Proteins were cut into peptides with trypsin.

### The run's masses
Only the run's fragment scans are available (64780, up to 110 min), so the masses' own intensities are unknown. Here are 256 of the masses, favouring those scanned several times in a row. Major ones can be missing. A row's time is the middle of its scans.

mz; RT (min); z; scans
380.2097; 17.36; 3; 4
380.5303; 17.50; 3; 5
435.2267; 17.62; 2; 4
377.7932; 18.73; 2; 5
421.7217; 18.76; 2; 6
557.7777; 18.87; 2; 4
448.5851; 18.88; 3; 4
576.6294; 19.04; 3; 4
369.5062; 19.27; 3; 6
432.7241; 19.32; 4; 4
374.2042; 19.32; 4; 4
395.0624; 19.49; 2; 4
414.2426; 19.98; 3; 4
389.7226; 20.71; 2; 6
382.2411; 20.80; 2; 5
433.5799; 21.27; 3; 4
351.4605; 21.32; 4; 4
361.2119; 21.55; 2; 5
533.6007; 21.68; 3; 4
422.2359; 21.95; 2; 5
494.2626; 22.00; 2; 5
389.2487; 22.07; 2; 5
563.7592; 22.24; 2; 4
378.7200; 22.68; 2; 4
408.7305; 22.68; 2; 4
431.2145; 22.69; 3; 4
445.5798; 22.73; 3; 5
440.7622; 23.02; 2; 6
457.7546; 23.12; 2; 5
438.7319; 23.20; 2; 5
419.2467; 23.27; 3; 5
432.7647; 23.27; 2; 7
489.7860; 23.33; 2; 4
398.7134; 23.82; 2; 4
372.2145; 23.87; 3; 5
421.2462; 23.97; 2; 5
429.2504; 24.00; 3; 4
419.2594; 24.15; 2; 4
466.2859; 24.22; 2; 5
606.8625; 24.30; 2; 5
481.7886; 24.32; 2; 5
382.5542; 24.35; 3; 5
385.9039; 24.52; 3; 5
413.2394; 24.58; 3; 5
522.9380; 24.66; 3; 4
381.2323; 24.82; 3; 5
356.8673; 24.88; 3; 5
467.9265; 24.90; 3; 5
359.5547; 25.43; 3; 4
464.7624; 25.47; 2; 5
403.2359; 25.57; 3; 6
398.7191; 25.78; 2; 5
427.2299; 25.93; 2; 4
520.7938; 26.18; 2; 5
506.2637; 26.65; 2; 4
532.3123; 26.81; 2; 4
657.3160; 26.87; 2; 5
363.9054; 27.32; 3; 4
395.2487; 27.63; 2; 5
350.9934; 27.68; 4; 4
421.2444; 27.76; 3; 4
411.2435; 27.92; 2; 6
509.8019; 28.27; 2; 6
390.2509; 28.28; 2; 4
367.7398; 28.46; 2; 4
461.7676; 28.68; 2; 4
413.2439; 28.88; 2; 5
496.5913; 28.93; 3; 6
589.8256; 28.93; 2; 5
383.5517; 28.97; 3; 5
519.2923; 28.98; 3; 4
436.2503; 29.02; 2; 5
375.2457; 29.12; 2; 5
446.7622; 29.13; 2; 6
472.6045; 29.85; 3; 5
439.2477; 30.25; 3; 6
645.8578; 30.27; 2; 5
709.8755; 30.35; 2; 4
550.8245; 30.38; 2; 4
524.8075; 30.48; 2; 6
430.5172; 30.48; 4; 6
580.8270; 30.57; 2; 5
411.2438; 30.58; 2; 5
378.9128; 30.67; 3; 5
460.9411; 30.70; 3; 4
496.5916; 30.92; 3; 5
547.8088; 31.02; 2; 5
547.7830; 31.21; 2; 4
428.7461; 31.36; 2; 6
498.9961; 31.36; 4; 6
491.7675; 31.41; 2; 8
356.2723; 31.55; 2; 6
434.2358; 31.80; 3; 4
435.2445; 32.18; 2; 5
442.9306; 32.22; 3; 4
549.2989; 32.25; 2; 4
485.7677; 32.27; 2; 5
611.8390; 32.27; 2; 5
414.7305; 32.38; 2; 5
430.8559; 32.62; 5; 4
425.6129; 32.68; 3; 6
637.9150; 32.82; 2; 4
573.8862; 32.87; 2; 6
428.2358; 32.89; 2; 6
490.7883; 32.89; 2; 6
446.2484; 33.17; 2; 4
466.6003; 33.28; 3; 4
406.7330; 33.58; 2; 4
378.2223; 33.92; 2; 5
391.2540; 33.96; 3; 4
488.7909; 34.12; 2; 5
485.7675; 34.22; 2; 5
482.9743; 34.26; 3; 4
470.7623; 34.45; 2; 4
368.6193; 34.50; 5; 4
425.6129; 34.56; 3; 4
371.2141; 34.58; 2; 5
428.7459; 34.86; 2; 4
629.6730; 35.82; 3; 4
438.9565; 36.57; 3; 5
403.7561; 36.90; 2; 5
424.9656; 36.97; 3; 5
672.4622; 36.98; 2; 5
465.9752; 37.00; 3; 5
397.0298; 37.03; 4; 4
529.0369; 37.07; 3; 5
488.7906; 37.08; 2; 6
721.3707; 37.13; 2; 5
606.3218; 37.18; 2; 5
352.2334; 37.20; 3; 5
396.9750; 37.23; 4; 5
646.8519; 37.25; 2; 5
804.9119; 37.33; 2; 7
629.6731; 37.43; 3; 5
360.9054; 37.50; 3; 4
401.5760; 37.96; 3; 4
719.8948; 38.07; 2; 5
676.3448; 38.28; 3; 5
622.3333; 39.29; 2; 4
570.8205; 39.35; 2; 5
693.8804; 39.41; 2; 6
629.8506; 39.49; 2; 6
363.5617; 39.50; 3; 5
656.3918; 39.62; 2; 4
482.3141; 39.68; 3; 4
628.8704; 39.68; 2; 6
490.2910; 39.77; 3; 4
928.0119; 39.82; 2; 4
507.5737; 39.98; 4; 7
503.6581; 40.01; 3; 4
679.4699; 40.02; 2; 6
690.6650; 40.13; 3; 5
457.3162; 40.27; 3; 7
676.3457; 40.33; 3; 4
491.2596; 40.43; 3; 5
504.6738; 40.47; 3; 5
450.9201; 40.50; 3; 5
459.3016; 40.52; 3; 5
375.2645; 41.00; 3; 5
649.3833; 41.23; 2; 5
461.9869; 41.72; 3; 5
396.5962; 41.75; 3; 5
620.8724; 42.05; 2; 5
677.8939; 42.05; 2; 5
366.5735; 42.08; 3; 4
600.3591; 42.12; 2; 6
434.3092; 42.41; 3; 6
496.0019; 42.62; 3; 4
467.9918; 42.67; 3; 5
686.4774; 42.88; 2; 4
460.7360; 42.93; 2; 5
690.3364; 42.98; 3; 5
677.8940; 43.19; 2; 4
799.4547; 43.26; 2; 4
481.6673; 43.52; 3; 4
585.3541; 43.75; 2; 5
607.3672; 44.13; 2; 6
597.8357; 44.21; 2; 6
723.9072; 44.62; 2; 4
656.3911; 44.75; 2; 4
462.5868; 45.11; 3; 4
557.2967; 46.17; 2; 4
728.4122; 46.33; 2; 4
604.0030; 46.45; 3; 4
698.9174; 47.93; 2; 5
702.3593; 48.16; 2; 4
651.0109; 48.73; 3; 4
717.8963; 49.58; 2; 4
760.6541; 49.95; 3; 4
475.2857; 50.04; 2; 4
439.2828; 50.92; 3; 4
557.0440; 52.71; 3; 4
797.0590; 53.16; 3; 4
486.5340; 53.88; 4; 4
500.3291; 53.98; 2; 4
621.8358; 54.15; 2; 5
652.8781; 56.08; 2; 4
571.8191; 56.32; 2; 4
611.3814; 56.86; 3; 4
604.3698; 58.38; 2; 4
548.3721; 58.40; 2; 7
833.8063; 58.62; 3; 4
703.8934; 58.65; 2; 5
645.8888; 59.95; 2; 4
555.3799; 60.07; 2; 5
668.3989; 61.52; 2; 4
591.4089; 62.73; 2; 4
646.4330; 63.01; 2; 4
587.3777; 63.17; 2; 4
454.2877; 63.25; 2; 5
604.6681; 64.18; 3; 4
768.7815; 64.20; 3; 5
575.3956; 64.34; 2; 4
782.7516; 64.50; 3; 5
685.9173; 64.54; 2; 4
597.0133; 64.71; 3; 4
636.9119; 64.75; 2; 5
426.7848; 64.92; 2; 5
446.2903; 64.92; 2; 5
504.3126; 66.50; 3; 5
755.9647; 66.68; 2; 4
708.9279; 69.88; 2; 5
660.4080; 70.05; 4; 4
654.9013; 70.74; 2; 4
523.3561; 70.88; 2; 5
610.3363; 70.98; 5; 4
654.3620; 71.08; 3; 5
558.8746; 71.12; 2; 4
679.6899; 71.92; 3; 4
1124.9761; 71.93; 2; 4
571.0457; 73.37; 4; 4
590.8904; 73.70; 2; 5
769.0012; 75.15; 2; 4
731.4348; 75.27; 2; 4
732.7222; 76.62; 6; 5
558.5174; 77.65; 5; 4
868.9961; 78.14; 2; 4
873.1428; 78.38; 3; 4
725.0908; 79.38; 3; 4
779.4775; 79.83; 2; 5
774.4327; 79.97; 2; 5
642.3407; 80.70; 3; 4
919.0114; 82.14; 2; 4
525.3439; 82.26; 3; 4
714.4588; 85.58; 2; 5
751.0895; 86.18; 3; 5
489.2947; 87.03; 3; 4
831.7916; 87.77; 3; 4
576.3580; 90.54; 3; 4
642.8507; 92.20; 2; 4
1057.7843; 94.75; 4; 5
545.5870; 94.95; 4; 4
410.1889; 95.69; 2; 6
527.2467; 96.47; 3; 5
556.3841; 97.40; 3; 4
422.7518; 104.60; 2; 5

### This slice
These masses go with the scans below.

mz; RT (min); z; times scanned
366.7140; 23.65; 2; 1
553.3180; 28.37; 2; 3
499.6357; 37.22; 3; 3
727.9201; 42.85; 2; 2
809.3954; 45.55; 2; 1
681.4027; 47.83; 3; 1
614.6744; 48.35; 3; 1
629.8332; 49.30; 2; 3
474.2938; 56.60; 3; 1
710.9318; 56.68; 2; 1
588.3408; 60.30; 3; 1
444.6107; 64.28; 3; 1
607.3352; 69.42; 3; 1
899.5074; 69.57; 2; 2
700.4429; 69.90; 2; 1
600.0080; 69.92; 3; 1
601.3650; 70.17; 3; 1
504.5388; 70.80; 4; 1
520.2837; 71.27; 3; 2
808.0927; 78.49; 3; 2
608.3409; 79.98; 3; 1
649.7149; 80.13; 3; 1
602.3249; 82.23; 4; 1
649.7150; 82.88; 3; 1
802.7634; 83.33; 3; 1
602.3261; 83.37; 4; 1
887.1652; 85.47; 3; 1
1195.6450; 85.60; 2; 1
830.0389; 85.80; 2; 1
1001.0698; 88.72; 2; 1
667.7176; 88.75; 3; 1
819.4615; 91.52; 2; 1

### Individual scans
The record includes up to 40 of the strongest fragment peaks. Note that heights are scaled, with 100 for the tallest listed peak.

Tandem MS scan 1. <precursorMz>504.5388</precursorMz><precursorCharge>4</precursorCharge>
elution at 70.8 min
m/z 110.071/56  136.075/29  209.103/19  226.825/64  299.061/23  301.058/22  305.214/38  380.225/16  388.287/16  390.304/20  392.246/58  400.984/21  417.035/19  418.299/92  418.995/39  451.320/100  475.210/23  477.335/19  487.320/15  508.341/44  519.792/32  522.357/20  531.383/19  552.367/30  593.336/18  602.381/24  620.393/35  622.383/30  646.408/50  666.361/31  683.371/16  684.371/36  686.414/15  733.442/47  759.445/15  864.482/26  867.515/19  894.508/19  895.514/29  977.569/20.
Shortlist: {"(tmtpro)-IIDSMIHAAHNGK(tmtpro)": 0.99}
Matched peaks:
ion	m/z
y1	451.320
y2	508.341
y3	622.383
y4	759.445
y4++	380.225
y7++	519.792
b1	418.299
b2	531.383
b3	646.408
b4	733.442
b5	864.482
b6	977.569
b8++	593.336
a1	390.304
internal HA	209.103
immonium H	110.071
tag ion	305.214

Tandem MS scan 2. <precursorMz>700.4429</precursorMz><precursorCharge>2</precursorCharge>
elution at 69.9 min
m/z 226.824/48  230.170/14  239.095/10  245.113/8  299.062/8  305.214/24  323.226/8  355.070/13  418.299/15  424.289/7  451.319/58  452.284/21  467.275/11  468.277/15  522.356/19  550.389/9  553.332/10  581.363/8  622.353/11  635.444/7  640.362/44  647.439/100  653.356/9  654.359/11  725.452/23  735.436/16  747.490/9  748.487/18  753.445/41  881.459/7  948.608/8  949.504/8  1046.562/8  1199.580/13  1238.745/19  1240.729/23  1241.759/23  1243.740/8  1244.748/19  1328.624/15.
Shortlist: {"(tmtpro)-FTSIPVK(tmtpro)": 0.99}
Matched peaks:
ion	m/z
y1	451.319
y2	550.389
y3	647.439
y5++	424.289
y6	948.608
b1	452.284
b2	553.332
b3	640.362
b4	753.445
b3-H2O	622.353
b4-H2O	735.436
a4	725.452
tag ion	305.214

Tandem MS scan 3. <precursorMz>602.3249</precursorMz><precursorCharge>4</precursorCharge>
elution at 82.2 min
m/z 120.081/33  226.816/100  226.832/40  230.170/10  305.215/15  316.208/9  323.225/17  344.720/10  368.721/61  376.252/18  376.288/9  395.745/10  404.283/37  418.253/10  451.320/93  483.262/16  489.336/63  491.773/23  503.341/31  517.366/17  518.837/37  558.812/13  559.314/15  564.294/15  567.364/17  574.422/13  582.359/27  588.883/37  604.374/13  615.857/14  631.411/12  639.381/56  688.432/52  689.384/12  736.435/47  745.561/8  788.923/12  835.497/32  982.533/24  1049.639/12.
Shortlist: {"(tmtpro)-VINGFM(ox)IQGGGFEPGMK(tmtpro)": 0.99}
Matched peaks:
ion	m/z
y1	451.320
y2	582.359
y3	639.381
y4	736.435
y4++	368.721
b1	404.283
b2	517.366
b3	631.411
b4	688.432
b5	835.497
b6	982.533
a1	376.288
immonium F	120.081
tag ion	305.215

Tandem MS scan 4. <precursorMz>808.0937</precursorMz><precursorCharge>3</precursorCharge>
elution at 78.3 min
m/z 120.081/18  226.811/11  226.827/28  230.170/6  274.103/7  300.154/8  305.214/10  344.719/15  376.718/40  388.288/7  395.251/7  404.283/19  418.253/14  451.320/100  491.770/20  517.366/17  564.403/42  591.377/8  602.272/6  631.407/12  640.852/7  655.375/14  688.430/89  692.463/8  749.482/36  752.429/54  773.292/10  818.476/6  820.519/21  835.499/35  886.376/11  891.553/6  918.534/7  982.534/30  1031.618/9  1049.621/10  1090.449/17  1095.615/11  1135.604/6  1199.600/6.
Relative to scan 3, this peptide measures about 15.99 Da heavier. The peaks in common include scan 3's b1, b2, b3, b4, b5, b6 and y1. Shifted by that mass, divided by the ion's charge: scan 3's y3 to 655.375, y4 to 752.429, y4++ to 376.718.
Shortlist: {"(tmtpro)-VINGFM(ox)IQGGGFEPGM(ox)K(tmtpro)": 0.99}
Matched peaks:
ion	m/z
y1	451.320
y3	655.375
y4	752.429
y4++	376.718
y9	1199.600
b1	404.283
b2	517.366
b3	631.407
b4	688.430
b5	835.499
b6	982.534
b7	1095.615
y3-CH4SO	591.377
y4-CH4SO++	344.719
y9-CH4SO	1135.604
b5-NH3	818.476
b6-CH4SO	918.534
b7-CH4SO	1031.618
immonium F	120.081
tag ion	305.214

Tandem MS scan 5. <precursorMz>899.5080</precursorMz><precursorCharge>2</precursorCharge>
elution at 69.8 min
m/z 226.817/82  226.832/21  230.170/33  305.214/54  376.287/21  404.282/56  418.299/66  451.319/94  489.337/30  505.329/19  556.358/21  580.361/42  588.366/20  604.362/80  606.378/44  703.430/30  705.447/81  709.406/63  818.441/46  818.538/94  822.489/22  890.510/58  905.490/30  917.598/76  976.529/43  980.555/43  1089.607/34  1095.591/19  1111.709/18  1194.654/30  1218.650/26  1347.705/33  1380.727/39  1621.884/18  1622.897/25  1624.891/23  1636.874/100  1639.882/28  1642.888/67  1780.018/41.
Shortlist: {"(tmtpro)-LADVDSAIEEK(tmtpro)": 0.99}
Matched peaks:
ion	m/z
y1	451.319
y2	580.361
y3	709.406
y4	822.489
y6	980.555
y7	1095.591
y8	1194.654
y10	1380.727
b1	418.299
b2	489.337
b3	604.362
b4	703.430
b6	905.490
b7	976.529
b8	1089.607
b9	1218.650
b10	1347.705
precursor-H2O++	890.510
tag ion	305.214
Probable co-eluting peptide: (tmtpro)-VTTVLVPSQLQDK(tmtpro)NNK(tmtpro) [z=3] - b2 505.329, b3 606.378, b4 705.447, b6 917.598, y4 1111.709, y10 1780.018

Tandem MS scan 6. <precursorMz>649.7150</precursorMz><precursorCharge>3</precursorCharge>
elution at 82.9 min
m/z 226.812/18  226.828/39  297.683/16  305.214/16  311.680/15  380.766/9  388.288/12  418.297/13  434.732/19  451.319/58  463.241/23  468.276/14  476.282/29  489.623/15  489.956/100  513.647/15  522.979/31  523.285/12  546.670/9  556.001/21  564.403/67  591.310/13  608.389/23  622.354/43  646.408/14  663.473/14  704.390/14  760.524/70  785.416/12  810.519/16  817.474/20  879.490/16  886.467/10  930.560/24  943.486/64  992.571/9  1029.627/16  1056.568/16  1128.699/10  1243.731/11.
Shortlist: {"(tmtpro)-M(ox)AVYTGIMPVLK(tmtpro)": 0.99}
Matched peaks:
ion	m/z
y1	451.319
y2	564.403
y3	663.473
y4	760.524
y4++	380.766
b2	523.285
b3	622.354
b4	785.416
b5	886.467
b6	943.486
b7	1056.568
b6-CH4SO	879.490
b7-CH4SO	992.571
tag ion	305.214

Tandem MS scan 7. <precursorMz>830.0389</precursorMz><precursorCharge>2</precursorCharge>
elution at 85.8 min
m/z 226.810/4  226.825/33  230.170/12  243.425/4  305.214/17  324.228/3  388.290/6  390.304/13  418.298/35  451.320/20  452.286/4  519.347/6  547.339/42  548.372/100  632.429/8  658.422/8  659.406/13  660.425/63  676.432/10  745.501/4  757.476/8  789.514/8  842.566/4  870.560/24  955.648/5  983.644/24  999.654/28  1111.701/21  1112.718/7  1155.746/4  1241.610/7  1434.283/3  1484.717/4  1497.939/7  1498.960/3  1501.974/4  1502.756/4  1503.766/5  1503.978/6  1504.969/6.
Shortlist: {"(tmtpro)-LELPLIQPK(tmtpro)": 0.99}
Matched peaks:
ion	m/z
y1	451.320
y2	548.372
y3	676.432
y4	789.514
y6	999.654
b1	418.298
b2	547.339
b3	660.425
b4	757.476
b5	870.560
b6	983.644
b7	1111.701
y3-H2O	658.422
y3-NH3	659.406
a1	390.304
a2	519.347
a3	632.429
a5	842.566
a6	955.648
internal LPL	324.228
internal PLIQ	452.286
tag ion	305.214

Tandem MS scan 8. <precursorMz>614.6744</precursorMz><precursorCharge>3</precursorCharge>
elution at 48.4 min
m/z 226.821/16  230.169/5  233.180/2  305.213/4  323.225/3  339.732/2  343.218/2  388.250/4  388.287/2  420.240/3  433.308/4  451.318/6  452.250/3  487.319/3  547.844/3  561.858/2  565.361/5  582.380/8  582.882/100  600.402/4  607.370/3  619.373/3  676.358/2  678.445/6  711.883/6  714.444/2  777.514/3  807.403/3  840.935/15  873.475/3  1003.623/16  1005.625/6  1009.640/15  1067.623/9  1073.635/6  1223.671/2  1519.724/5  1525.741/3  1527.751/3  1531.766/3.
Shortlist: {"(tmtpro)-DAQGMVEEAK(tmtpro)R": 0.90}
Matched peaks:
ion	m/z
y3++	339.732
y8	1223.671
y10++	711.883
b1	420.240
b4	676.358
b5	807.403
tag ion	305.213

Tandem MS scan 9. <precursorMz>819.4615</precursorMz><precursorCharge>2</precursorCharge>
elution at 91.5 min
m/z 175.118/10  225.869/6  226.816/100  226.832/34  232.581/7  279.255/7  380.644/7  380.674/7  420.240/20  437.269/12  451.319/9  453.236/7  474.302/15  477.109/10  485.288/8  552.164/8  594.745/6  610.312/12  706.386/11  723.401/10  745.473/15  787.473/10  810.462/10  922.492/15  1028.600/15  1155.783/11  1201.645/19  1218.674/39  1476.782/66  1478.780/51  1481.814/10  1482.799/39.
Shortlist: {"(tmtpro)-DW(kyn)LQAIESVIR": 0.90}
Matched peaks:
ion	m/z
y1	175.118
y4	474.302
y9	1028.600
y10	1218.674
b1	420.240
b2	610.312
b3	723.401
b5	922.492
y10-NH3	1201.645
precursor-H2O++	810.462

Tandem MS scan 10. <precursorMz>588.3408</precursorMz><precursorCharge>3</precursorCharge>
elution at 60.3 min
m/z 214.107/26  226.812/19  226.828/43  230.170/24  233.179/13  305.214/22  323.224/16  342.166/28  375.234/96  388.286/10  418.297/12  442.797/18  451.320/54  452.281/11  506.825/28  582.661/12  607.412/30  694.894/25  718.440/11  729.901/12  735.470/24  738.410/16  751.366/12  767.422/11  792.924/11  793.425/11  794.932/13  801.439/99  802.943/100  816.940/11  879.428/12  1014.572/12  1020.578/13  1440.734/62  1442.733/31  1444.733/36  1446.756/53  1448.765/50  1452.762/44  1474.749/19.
Shortlist: {"(tmtpro)-FK(tmtpro)QFNDSLR": 0.99}
Matched peaks:
ion	m/z
y3	375.234
y6	751.366
y7	879.428
b1	452.281
b2++	442.797
b3++	506.825
b6++	694.894
b7++	738.410
b7-NH3++	729.901
precursor-NH3+++	582.661
tag ion	305.214

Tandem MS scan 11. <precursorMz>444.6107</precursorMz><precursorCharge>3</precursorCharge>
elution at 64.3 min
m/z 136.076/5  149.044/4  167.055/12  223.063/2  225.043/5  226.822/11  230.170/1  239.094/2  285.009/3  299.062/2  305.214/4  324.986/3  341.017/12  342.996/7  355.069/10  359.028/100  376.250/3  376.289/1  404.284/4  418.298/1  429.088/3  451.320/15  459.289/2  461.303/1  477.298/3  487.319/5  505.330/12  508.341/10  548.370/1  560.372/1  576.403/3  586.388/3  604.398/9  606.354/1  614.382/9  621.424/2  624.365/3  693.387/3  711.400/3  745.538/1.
Shortlist: {"(tmtpro)-ATFSLGK(tmtpro)": 0.99}
Matched peaks:
ion	m/z
y1	451.320
y2	508.341
y3	621.424
b1	376.250
b2	477.298
b3	624.365
b4	711.400
y3-NH3	604.398
b2-H2O	459.289
b3-H2O	606.354
b4-H2O	693.387
tag ion	305.214

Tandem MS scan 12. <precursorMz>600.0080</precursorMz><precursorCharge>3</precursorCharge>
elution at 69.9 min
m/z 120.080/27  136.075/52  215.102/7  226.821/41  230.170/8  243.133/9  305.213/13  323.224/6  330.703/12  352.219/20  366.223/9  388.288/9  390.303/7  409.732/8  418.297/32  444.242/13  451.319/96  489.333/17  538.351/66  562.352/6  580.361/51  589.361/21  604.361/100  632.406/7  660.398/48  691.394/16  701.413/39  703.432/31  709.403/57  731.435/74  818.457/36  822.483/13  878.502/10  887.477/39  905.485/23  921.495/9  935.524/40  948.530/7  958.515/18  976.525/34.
The same neutral mass as scan 5, in a different charge state and at about the same time. Shared peaks include that scan's b3, b4, b6, b7, y1, y2, y3 and y4.
Shortlist: {"(tmtpro)-LADVDSAIEEK(tmtpro)": 0.99}
Matched peaks:
ion	m/z
y1	451.319
y2	580.361
y3	709.403
y4	822.483
b1	418.297
b2	489.333
b3	604.361
b4	703.432
b5	818.457
b6	905.485
b7	976.525
y2-H2O	562.352
y3-H2O	691.394
b6-H2O	887.477
b7-H2O	958.515
a1	390.303
a7	948.530
internal DV	215.102
internal IE	243.133
tag ion	305.213

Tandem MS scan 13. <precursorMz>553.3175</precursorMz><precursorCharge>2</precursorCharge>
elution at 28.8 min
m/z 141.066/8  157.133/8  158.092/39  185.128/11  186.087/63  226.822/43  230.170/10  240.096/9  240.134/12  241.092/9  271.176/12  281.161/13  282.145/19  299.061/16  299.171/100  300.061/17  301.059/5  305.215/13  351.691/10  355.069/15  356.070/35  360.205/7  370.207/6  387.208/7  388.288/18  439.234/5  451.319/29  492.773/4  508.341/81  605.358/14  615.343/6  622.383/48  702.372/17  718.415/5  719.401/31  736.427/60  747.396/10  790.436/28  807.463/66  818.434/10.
Shortlist: {"NALANNGK(tmtpro)": 0.99}
Matched peaks:
ion	m/z
y1	451.319
y2	508.341
y3	622.383
y4	736.427
y5	807.463
b2	186.087
b3	299.171
b4	370.207
y3-NH3	605.358
y4-H2O	718.415
y4-NH3	719.401
y4-NH3++	360.205
y5-NH3	790.436
b3-H2O	281.161
b3-NH3	282.145
a2	158.092
a3	271.176
internal AL-CO	157.133
internal AL	185.128
tag ion	305.215

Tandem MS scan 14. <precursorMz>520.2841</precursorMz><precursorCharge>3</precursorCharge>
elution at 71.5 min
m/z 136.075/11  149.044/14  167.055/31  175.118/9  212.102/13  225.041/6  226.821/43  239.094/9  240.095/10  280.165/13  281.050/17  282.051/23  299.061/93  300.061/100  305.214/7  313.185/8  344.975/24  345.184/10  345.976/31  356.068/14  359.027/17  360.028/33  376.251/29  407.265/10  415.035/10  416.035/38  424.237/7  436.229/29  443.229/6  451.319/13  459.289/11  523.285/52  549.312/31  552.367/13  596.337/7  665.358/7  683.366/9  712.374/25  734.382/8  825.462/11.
Shortlist: {"(tmtpro)-AM(ox)PNLYIGFGR": 0.99}
Matched peaks:
ion	m/z
y1	175.118
y4	436.229
y5	549.312
y6	712.374
y7	825.462
b1	376.251
b2	523.285
b4	734.382
b2-CH4SO	459.289
immonium Y	136.075
tag ion	305.214

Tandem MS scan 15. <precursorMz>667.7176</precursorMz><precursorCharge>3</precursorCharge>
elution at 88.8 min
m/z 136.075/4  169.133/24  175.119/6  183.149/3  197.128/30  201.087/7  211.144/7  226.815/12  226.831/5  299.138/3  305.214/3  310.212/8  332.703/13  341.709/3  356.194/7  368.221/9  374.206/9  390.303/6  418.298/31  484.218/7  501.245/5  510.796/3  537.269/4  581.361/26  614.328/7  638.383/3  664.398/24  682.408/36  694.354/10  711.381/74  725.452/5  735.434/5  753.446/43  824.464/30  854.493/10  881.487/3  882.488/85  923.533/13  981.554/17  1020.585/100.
Shortlist: {"(tmtpro)-LYTAEVPVLPLYYR": 0.99}
Matched peaks:
ion	m/z
y1	175.119
y3	501.245
y4	614.328
y5	711.381
y5++	356.194
y6	824.464
y7	923.533
y8	1020.585
y8++	510.796
b1	418.298
b2	581.361
b3	682.408
b4	753.446
b5	882.488
b6	981.554
y3-NH3	484.218
y5-NH3	694.354
b3-H2O	664.398
b4-H2O	735.434
a1	390.303
a4	725.452
a5	854.493
internal VP-CO	169.133
internal LP-CO	183.149
internal VP	197.128
internal AE	201.087
internal LP	211.144
internal PVL	310.212
internal PLY	374.206
internal PLYY	537.269
immonium Y	136.075
tag ion	305.214

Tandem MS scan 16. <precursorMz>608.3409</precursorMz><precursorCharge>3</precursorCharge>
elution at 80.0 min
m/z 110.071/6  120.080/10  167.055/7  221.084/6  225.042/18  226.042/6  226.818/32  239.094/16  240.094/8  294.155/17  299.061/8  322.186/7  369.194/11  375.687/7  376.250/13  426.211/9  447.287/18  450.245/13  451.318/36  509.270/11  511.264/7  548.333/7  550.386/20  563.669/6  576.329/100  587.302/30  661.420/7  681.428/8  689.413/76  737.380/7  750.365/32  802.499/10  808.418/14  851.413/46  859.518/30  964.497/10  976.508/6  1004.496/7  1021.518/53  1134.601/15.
Shortlist: {"(tmtpro)-AAELLGLTYHQFR": 0.99}
Matched peaks:
ion	m/z
y2	322.186
y3	450.245
y4	587.302
y4++	294.155
y5	750.365
y5++	375.687
y6	851.413
y6++	426.211
y7	964.497
y8	1021.518
y8++	511.264
y9	1134.601
b1	376.250
b2	447.287
b3	576.329
b4	689.413
b5	802.499
b6	859.518
y8-NH3	1004.496
a3	548.333
a4	661.420
immonium H	110.071
immonium F	120.080

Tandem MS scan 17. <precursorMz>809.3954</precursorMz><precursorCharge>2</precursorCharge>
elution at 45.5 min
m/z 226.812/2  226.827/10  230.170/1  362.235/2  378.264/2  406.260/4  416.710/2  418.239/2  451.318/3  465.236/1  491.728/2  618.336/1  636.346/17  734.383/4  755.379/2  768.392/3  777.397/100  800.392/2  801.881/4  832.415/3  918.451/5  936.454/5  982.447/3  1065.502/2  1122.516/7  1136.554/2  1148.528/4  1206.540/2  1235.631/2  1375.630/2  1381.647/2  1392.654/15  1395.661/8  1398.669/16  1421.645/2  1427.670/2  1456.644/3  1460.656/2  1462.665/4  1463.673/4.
Shortlist: {"(tmtpro)-TM(ox)EANDFAVGSR": 0.90}
Matched peaks:
ion	m/z
y4	418.239
y6	636.346
y9	936.454
y10	1065.502
b1	406.260
b6	982.447
y6-H2O	618.336
y9-H2O	918.451
y11-CH4SO	1148.528
b8-CH4SO	1136.554
a1	378.264
precursor-CH4SO++	777.397
precursor-H2O++	800.392

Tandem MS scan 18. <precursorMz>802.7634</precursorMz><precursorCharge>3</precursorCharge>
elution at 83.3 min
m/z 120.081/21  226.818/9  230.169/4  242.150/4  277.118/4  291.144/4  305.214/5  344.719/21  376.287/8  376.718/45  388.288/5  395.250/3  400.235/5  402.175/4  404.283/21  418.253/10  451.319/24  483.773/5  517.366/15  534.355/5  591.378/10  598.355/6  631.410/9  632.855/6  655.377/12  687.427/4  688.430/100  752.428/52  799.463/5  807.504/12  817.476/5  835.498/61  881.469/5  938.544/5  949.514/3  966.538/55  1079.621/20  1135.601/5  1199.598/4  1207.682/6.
Same neutral mass as scan 3, at another charge. A modification may sit on another residue here, which would move the fragments between the two sites. Shared peaks include scan 3's b1, b2, b3, b4, b5 and y1.
Shortlist: {"(tmtpro)-VINGFMIQGGGFEPGM(ox)K(tmtpro)": 0.99}
Matched peaks:
ion	m/z
y1	451.319
y2	598.355
y3	655.377
y4	752.428
y4++	376.718
y5	881.469
y9	1199.598
b1	404.283
b2	517.366
b3	631.410
b4	688.430
b5	835.498
b6	966.538
b7	1079.621
b8	1207.682
y2-CH4SO	534.355
y3-CH4SO	591.378
y4-CH4SO++	344.719
y5-CH4SO	817.476
y9-CH4SO	1135.601
b6-NH3	949.514
a1	376.287
a5	807.504
a6	938.544
internal IQ	242.150
internal FE	277.118
immonium F	120.081
tag ion	305.214

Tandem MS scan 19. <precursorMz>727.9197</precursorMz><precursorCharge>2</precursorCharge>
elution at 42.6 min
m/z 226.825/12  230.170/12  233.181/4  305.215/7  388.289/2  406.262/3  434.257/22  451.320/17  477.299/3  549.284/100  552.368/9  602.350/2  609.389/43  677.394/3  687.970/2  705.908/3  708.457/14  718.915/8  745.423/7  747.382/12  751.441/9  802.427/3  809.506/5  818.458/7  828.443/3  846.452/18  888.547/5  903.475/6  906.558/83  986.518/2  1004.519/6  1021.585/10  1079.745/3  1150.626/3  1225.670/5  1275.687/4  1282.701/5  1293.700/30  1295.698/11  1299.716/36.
Shortlist: {"(tmtpro)-EDPTVGTK(tmtpro)": 0.99}
Matched peaks:
ion	m/z
y1	451.320
y2	552.368
y3	609.389
y4	708.457
y5	809.506
y6	906.558
y7	1021.585
b1	434.257
b2	549.284
b4	747.382
b5	846.452
b6	903.475
b7	1004.519
y6-H2O	888.547
b5-H2O	828.443
b7-H2O	986.518
a1	406.262
a5	818.458
precursor-H2O++	718.915
tag ion	305.215

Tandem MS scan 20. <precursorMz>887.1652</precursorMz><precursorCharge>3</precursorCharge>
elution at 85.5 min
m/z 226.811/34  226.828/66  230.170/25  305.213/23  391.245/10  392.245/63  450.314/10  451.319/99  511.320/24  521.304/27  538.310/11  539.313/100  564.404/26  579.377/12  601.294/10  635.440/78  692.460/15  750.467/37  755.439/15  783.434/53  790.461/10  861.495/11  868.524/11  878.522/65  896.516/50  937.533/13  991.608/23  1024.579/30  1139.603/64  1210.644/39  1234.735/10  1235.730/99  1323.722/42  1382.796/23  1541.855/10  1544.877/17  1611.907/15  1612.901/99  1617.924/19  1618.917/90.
Shortlist: no reliable match
Some peaks fit a peptide that may have been co-isolated: (tmtpro)-SFPFIQDAIK(tmtpro) [z=2] - y1 451.319, b2 539.313, y2 564.404, y3 635.440, y4 750.467, b4 783.434, y5 878.522, b5 896.516, y6 991.608, b6 1024.579, b7 1139.603, b8 1210.644, y8 1235.730, b9 1323.722, y9 1382.796

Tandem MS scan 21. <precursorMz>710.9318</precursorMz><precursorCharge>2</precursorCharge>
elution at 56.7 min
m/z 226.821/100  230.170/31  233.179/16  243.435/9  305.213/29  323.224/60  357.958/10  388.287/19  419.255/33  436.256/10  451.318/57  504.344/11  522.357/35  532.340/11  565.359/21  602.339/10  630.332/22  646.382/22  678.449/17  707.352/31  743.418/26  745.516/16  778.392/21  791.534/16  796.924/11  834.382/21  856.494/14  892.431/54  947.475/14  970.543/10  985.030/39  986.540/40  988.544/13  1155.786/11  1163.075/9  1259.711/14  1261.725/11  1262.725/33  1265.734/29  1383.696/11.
Shortlist: {"(tmtpro)-MGHLLNK(tmtpro)": 0.99}
Matched peaks:
ion	m/z
y1	451.318
y2	565.359
y3	678.449
y4	791.534
b1	436.256
b3	630.332
b4	743.418
b5	856.494
b6	970.543
a3	602.339
tag ion	305.213

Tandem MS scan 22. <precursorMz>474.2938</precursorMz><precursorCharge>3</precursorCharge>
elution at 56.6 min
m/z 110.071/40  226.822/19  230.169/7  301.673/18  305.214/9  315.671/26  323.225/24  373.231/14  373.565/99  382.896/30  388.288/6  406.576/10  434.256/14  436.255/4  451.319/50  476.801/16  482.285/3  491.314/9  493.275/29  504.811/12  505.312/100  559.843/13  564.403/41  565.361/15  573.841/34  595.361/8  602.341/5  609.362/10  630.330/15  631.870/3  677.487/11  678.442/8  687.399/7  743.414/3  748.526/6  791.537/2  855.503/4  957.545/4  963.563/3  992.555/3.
The same neutral mass as scan 21, at another charge and at about the same time. Shared peaks include that scan's b1, b3, b4, y1, y2, y3 and y4.
Shortlist: {"(tmtpro)-MGHLLNK(tmtpro)": 0.90}
Matched peaks:
ion	m/z
y1	451.319
y2	565.361
y3	678.442
y4	791.537
b1	436.255
b2	493.275
b3	630.330
b3++	315.671
b4	743.414
a3	602.341
immonium H	110.071
tag ion	305.214

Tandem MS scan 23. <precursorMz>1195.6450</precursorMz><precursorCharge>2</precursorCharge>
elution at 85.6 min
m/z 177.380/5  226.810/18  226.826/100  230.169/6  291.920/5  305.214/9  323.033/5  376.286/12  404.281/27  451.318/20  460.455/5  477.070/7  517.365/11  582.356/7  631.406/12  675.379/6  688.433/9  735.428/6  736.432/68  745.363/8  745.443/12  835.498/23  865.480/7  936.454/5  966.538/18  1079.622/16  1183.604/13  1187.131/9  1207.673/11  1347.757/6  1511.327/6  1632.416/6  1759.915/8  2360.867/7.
Relative to scan 18, this peptide measures about 15.99 Da lighter. Shared peaks include scan 18's b2, b3, b4, b5, b6, b7, b8 and y1. Shifted by that mass: that scan's y2 to 582.356, y4 to 736.432, y5 to 865.480, y9 to 1183.604.
Shortlist: {"(tmtpro)-VINGFMIQGGGFEPGMK(tmtpro)": 0.99}
Matched peaks:
ion	m/z
y1	451.318
y2	582.356
y4	736.432
y5	865.480
y9	1183.604
b1	404.281
b2	517.365
b3	631.406
b4	688.433
b5	835.498
b6	966.538
b7	1079.622
b8	1207.673
a1	376.286
precursor-NH3++	1187.131
tag ion	305.214

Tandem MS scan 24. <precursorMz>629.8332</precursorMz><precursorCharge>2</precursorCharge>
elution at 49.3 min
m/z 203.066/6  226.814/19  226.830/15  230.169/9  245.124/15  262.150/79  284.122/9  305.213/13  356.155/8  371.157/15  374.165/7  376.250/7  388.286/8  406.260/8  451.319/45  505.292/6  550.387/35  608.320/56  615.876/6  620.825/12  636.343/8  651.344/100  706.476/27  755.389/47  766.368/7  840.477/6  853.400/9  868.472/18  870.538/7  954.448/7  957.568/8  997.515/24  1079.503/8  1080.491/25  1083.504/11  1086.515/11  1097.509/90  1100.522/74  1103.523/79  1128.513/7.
Shortlist: {"(tmtpro)-TSDFIESR": 0.99}
Matched peaks:
ion	m/z
y2	262.150
y5	651.344
y6	766.368
y7	853.400
b1	406.260
b3	608.320
b4	755.389
b5	868.472
b6	997.515
y2-NH3	245.124
y3-NH3	374.165
a5	840.477
precursor-H2O++	620.825
internal SD	203.066
tag ion	305.213

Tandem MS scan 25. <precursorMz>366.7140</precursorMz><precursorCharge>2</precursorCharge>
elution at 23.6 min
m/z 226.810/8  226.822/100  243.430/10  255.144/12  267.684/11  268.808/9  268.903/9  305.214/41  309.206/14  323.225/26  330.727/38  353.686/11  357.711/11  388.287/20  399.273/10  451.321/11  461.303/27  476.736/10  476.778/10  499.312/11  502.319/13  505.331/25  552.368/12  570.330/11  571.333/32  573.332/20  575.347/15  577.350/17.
Shortlist: no confident match

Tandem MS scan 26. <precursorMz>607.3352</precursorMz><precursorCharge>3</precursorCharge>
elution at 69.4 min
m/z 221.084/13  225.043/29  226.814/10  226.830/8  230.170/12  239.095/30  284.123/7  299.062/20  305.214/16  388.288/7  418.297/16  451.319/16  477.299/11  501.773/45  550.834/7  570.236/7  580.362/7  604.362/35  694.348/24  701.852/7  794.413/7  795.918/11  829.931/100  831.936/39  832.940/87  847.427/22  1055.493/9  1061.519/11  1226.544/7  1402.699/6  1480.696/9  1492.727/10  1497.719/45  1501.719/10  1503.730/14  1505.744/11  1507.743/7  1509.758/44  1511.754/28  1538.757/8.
Shortlist: {"(tmtpro)-LADVDSAIEEK(tmtpro) + a sodium ion in place of a proton (+21.982 Da) (site open)": 0.30, "another sequence or form": 0.70}
Matched peaks:
ion	m/z
y1	451.319
y2	580.362
y10	1402.699
y10++	701.852
b1	418.297
b3	604.362
tag ion	305.214

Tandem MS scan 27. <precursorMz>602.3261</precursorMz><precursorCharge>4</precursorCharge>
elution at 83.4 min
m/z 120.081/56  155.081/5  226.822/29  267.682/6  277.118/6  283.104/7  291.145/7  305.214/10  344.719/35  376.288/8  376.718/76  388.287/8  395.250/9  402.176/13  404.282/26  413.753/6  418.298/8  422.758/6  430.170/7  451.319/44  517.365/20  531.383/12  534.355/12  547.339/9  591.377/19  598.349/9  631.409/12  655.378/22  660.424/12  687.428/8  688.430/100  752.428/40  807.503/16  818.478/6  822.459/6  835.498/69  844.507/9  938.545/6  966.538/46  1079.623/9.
The same precursor as scan 3. A modification may sit on another residue here, which would move the fragments between the two sites. Shared peaks include scan 3's b1, b2, b3, b4, b5 and y1.
Shortlist: {"(tmtpro)-VINGFMIQGGGFEPGM(ox)K(tmtpro)": 0.99}
Matched peaks:
ion	m/z
y1	451.319
y2	598.349
y3	655.378
y4	752.428
y4++	376.718
b1	404.282
b2	517.365
b3	631.409
b4	688.430
b5	835.498
b6	966.538
b7	1079.623
y2-CH4SO	534.355
y3-CH4SO	591.377
y4-CH4SO++	344.719
b5-NH3	818.478
a1	376.288
a5	807.503
a6	938.545
internal PG	155.081
internal FE	277.118
immonium F	120.081
tag ion	305.214

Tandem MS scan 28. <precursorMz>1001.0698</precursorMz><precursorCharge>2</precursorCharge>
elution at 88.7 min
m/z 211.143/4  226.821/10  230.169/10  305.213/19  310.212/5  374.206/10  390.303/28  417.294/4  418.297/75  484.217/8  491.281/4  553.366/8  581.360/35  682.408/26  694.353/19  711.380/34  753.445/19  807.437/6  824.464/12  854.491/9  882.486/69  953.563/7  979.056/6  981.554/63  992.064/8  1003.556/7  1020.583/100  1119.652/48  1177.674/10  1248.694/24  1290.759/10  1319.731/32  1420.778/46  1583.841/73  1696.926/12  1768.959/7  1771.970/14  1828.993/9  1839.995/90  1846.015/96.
Same neutral mass as scan 15, in a different charge state and at about the same time. Recurring here: that scan's b2, b3, b4, b5, b6, y5, y6 and y8.
Shortlist: {"(tmtpro)-LYTAEVPVLPLYYR": 0.99}
Matched peaks:
ion	m/z
y5	711.380
y6	824.464
y8	1020.583
y9	1119.652
y10	1248.694
y11	1319.731
y12	1420.778
y13	1583.841
b1	418.297
b2	581.360
b3	682.408
b4	753.445
b5	882.486
b6	981.554
b8	1177.674
b9	1290.759
y3-NH3	484.217
y5-NH3	694.353
y6-NH3	807.437
y8-NH3	1003.556
a1	390.303
a2	553.366
a5	854.491
a6	953.563
precursor-H2O++	992.064
internal LP	211.143
internal PVL	310.212
internal PLY	374.206
tag ion	305.213

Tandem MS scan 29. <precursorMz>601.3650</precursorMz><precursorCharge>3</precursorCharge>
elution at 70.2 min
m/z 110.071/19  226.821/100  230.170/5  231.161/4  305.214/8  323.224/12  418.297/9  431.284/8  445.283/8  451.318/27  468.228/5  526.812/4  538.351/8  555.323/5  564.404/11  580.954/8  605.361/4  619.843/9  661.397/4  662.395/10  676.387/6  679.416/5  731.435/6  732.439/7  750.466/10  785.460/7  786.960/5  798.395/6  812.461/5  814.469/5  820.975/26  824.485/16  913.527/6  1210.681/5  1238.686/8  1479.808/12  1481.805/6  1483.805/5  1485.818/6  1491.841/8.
Shortlist: {"(tmtpro)-RFAPLYGELK(tmtpro)": 0.99}
Matched peaks:
ion	m/z
y1	451.318
y2	564.404
y4	750.466
y5	913.527
b1++	231.161
b3	679.416
b5++	445.283
b6++	526.812
b7++	555.323
b8	1238.686
b8++	619.843
b9++	676.387
b3-NH3	662.395
a8	1210.681
tag ion	305.214

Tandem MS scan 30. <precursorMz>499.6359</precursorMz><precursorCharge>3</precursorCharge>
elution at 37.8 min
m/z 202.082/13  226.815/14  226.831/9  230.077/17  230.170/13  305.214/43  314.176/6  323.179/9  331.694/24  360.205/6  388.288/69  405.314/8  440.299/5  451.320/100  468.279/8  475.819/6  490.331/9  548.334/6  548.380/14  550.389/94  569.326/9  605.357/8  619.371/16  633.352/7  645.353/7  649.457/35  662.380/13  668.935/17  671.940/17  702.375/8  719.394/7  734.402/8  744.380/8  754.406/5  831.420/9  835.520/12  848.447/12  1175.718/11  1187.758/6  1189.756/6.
Shortlist: {"NDK(tmtpro)GEVVK(tmtpro)": 0.99}
Matched peaks:
ion	m/z
y1	451.320
y2	550.389
y3	649.457
y5	835.520
b2	230.077
b3	662.380
b3++	331.694
b4	719.394
b4++	360.205
b5	848.447
b3-NH3	645.353
b3-NH3++	323.179
b4-NH3	702.375
b5-NH3	831.420
a2	202.082
internal K(tmtpro)G	490.331
internal DK(tmtpro)	548.334
internal DK(tmtpro)G	605.357
internal K(tmtpro)GE	619.371
internal DK(tmtpro)GE	734.402
tag ion	305.214

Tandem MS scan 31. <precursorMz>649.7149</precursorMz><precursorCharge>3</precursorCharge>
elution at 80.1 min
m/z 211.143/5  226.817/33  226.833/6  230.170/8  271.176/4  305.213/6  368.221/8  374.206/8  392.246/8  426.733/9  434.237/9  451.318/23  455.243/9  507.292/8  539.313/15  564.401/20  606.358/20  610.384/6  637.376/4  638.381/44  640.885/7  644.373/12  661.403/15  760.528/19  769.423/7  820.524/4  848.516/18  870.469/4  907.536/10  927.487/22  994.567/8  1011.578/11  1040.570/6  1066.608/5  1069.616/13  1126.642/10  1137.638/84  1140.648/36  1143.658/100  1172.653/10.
The same precursor as scan 6, but 3 min earlier. A modification may sit on another residue here, which would move the fragments between the two sites. Recurring here: that scan's y1, y2 and y4.
Shortlist: {"(tmtpro)-MAVYTGIM(ox)PVLK(tmtpro)": 0.99}
Matched peaks:
ion	m/z
y1	451.318
y2	564.401
y4	760.528
b2	507.292
b3	606.358
b4	769.423
b5	870.469
b6	927.487
b7	1040.570
tag ion	305.213
Probable co-eluting peptide: (tmtpro)-SFVPLYIR [z=2] - b2 539.313, b3 638.381, y5 661.403, b5 848.516, y7 907.536, b6 1011.578

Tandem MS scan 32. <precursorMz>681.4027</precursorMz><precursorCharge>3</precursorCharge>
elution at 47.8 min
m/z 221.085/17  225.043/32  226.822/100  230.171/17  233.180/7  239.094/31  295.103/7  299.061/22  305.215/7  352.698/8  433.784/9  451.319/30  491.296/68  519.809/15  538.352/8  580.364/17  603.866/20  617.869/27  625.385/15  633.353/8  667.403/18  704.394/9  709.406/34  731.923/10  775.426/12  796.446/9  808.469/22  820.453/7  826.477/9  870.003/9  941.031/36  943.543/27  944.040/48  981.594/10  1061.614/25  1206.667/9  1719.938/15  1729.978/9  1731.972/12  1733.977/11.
Shortlist: {"(tmtpro)-K(tmtpro)EDGPVVEEK(tmtpro)": 0.99}
Matched peaks:
ion	m/z
y1	451.319
y2	580.364
y3	709.406
y4	808.469
y7	1061.614
b2++	433.784
b3	981.594
b3++	491.296
b4++	519.809
b6++	617.869
b7++	667.403
b8++	731.923
b9++	796.446
tag ion	305.215
Probable co-eluting peptide: (tmtpro)-EQAAAQESANLSSK(tmtpro) [z=3] - y2 538.352, y3 625.385, b3 633.353, b4 704.394, b5 775.426

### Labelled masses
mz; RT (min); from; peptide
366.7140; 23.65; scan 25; unknown
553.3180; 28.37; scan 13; NALANNGK(tmtpro)
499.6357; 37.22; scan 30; NDK(tmtpro)GEVVK(tmtpro)
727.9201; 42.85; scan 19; (tmtpro)-EDPTVGTK(tmtpro)
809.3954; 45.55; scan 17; (tmtpro)-TM(ox)EANDFAVGSR
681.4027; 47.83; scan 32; (tmtpro)-K(tmtpro)EDGPVVEEK(tmtpro)
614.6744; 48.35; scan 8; (tmtpro)-DAQGMVEEAK(tmtpro)R
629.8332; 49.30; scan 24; (tmtpro)-TSDFIESR
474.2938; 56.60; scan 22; (tmtpro)-MGHLLNK(tmtpro)
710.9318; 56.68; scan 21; (tmtpro)-MGHLLNK(tmtpro)
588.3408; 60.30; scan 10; (tmtpro)-FK(tmtpro)QFNDSLR
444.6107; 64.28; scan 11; (tmtpro)-ATFSLGK(tmtpro)
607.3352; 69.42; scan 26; (tmtpro)-LADVDSAIEEK(tmtpro), carrying a sodium ion in place of a proton (+21.982 Da) at an undetermined site (only a guess)
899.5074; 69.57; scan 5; (tmtpro)-LADVDSAIEEK(tmtpro)
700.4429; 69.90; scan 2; (tmtpro)-FTSIPVK(tmtpro)
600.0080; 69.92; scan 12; (tmtpro)-LADVDSAIEEK(tmtpro)
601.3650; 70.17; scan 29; (tmtpro)-RFAPLYGELK(tmtpro)
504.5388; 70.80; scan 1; (tmtpro)-IIDSMIHAAHNGK(tmtpro)
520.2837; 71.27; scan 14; (tmtpro)-AM(ox)PNLYIGFGR
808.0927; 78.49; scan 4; (tmtpro)-VINGFM(ox)IQGGGFEPGM(ox)K(tmtpro)
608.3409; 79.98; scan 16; (tmtpro)-AAELLGLTYHQFR
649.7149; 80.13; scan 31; (tmtpro)-MAVYTGIM(ox)PVLK(tmtpro)
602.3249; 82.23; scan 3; (tmtpro)-VINGFM(ox)IQGGGFEPGMK(tmtpro)
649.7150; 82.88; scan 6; (tmtpro)-M(ox)AVYTGIMPVLK(tmtpro)
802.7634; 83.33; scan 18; (tmtpro)-VINGFMIQGGGFEPGM(ox)K(tmtpro)
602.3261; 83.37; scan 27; (tmtpro)-VINGFMIQGGGFEPGM(ox)K(tmtpro)
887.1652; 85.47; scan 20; unknown
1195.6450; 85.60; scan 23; (tmtpro)-VINGFMIQGGGFEPGMK(tmtpro)
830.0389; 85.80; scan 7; (tmtpro)-LELPLIQPK(tmtpro)
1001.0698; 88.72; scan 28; (tmtpro)-LYTAEVPVLPLYYR
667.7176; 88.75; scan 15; (tmtpro)-LYTAEVPVLPLYYR
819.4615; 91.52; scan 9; (tmtpro)-DW(kyn)LQAIESVIR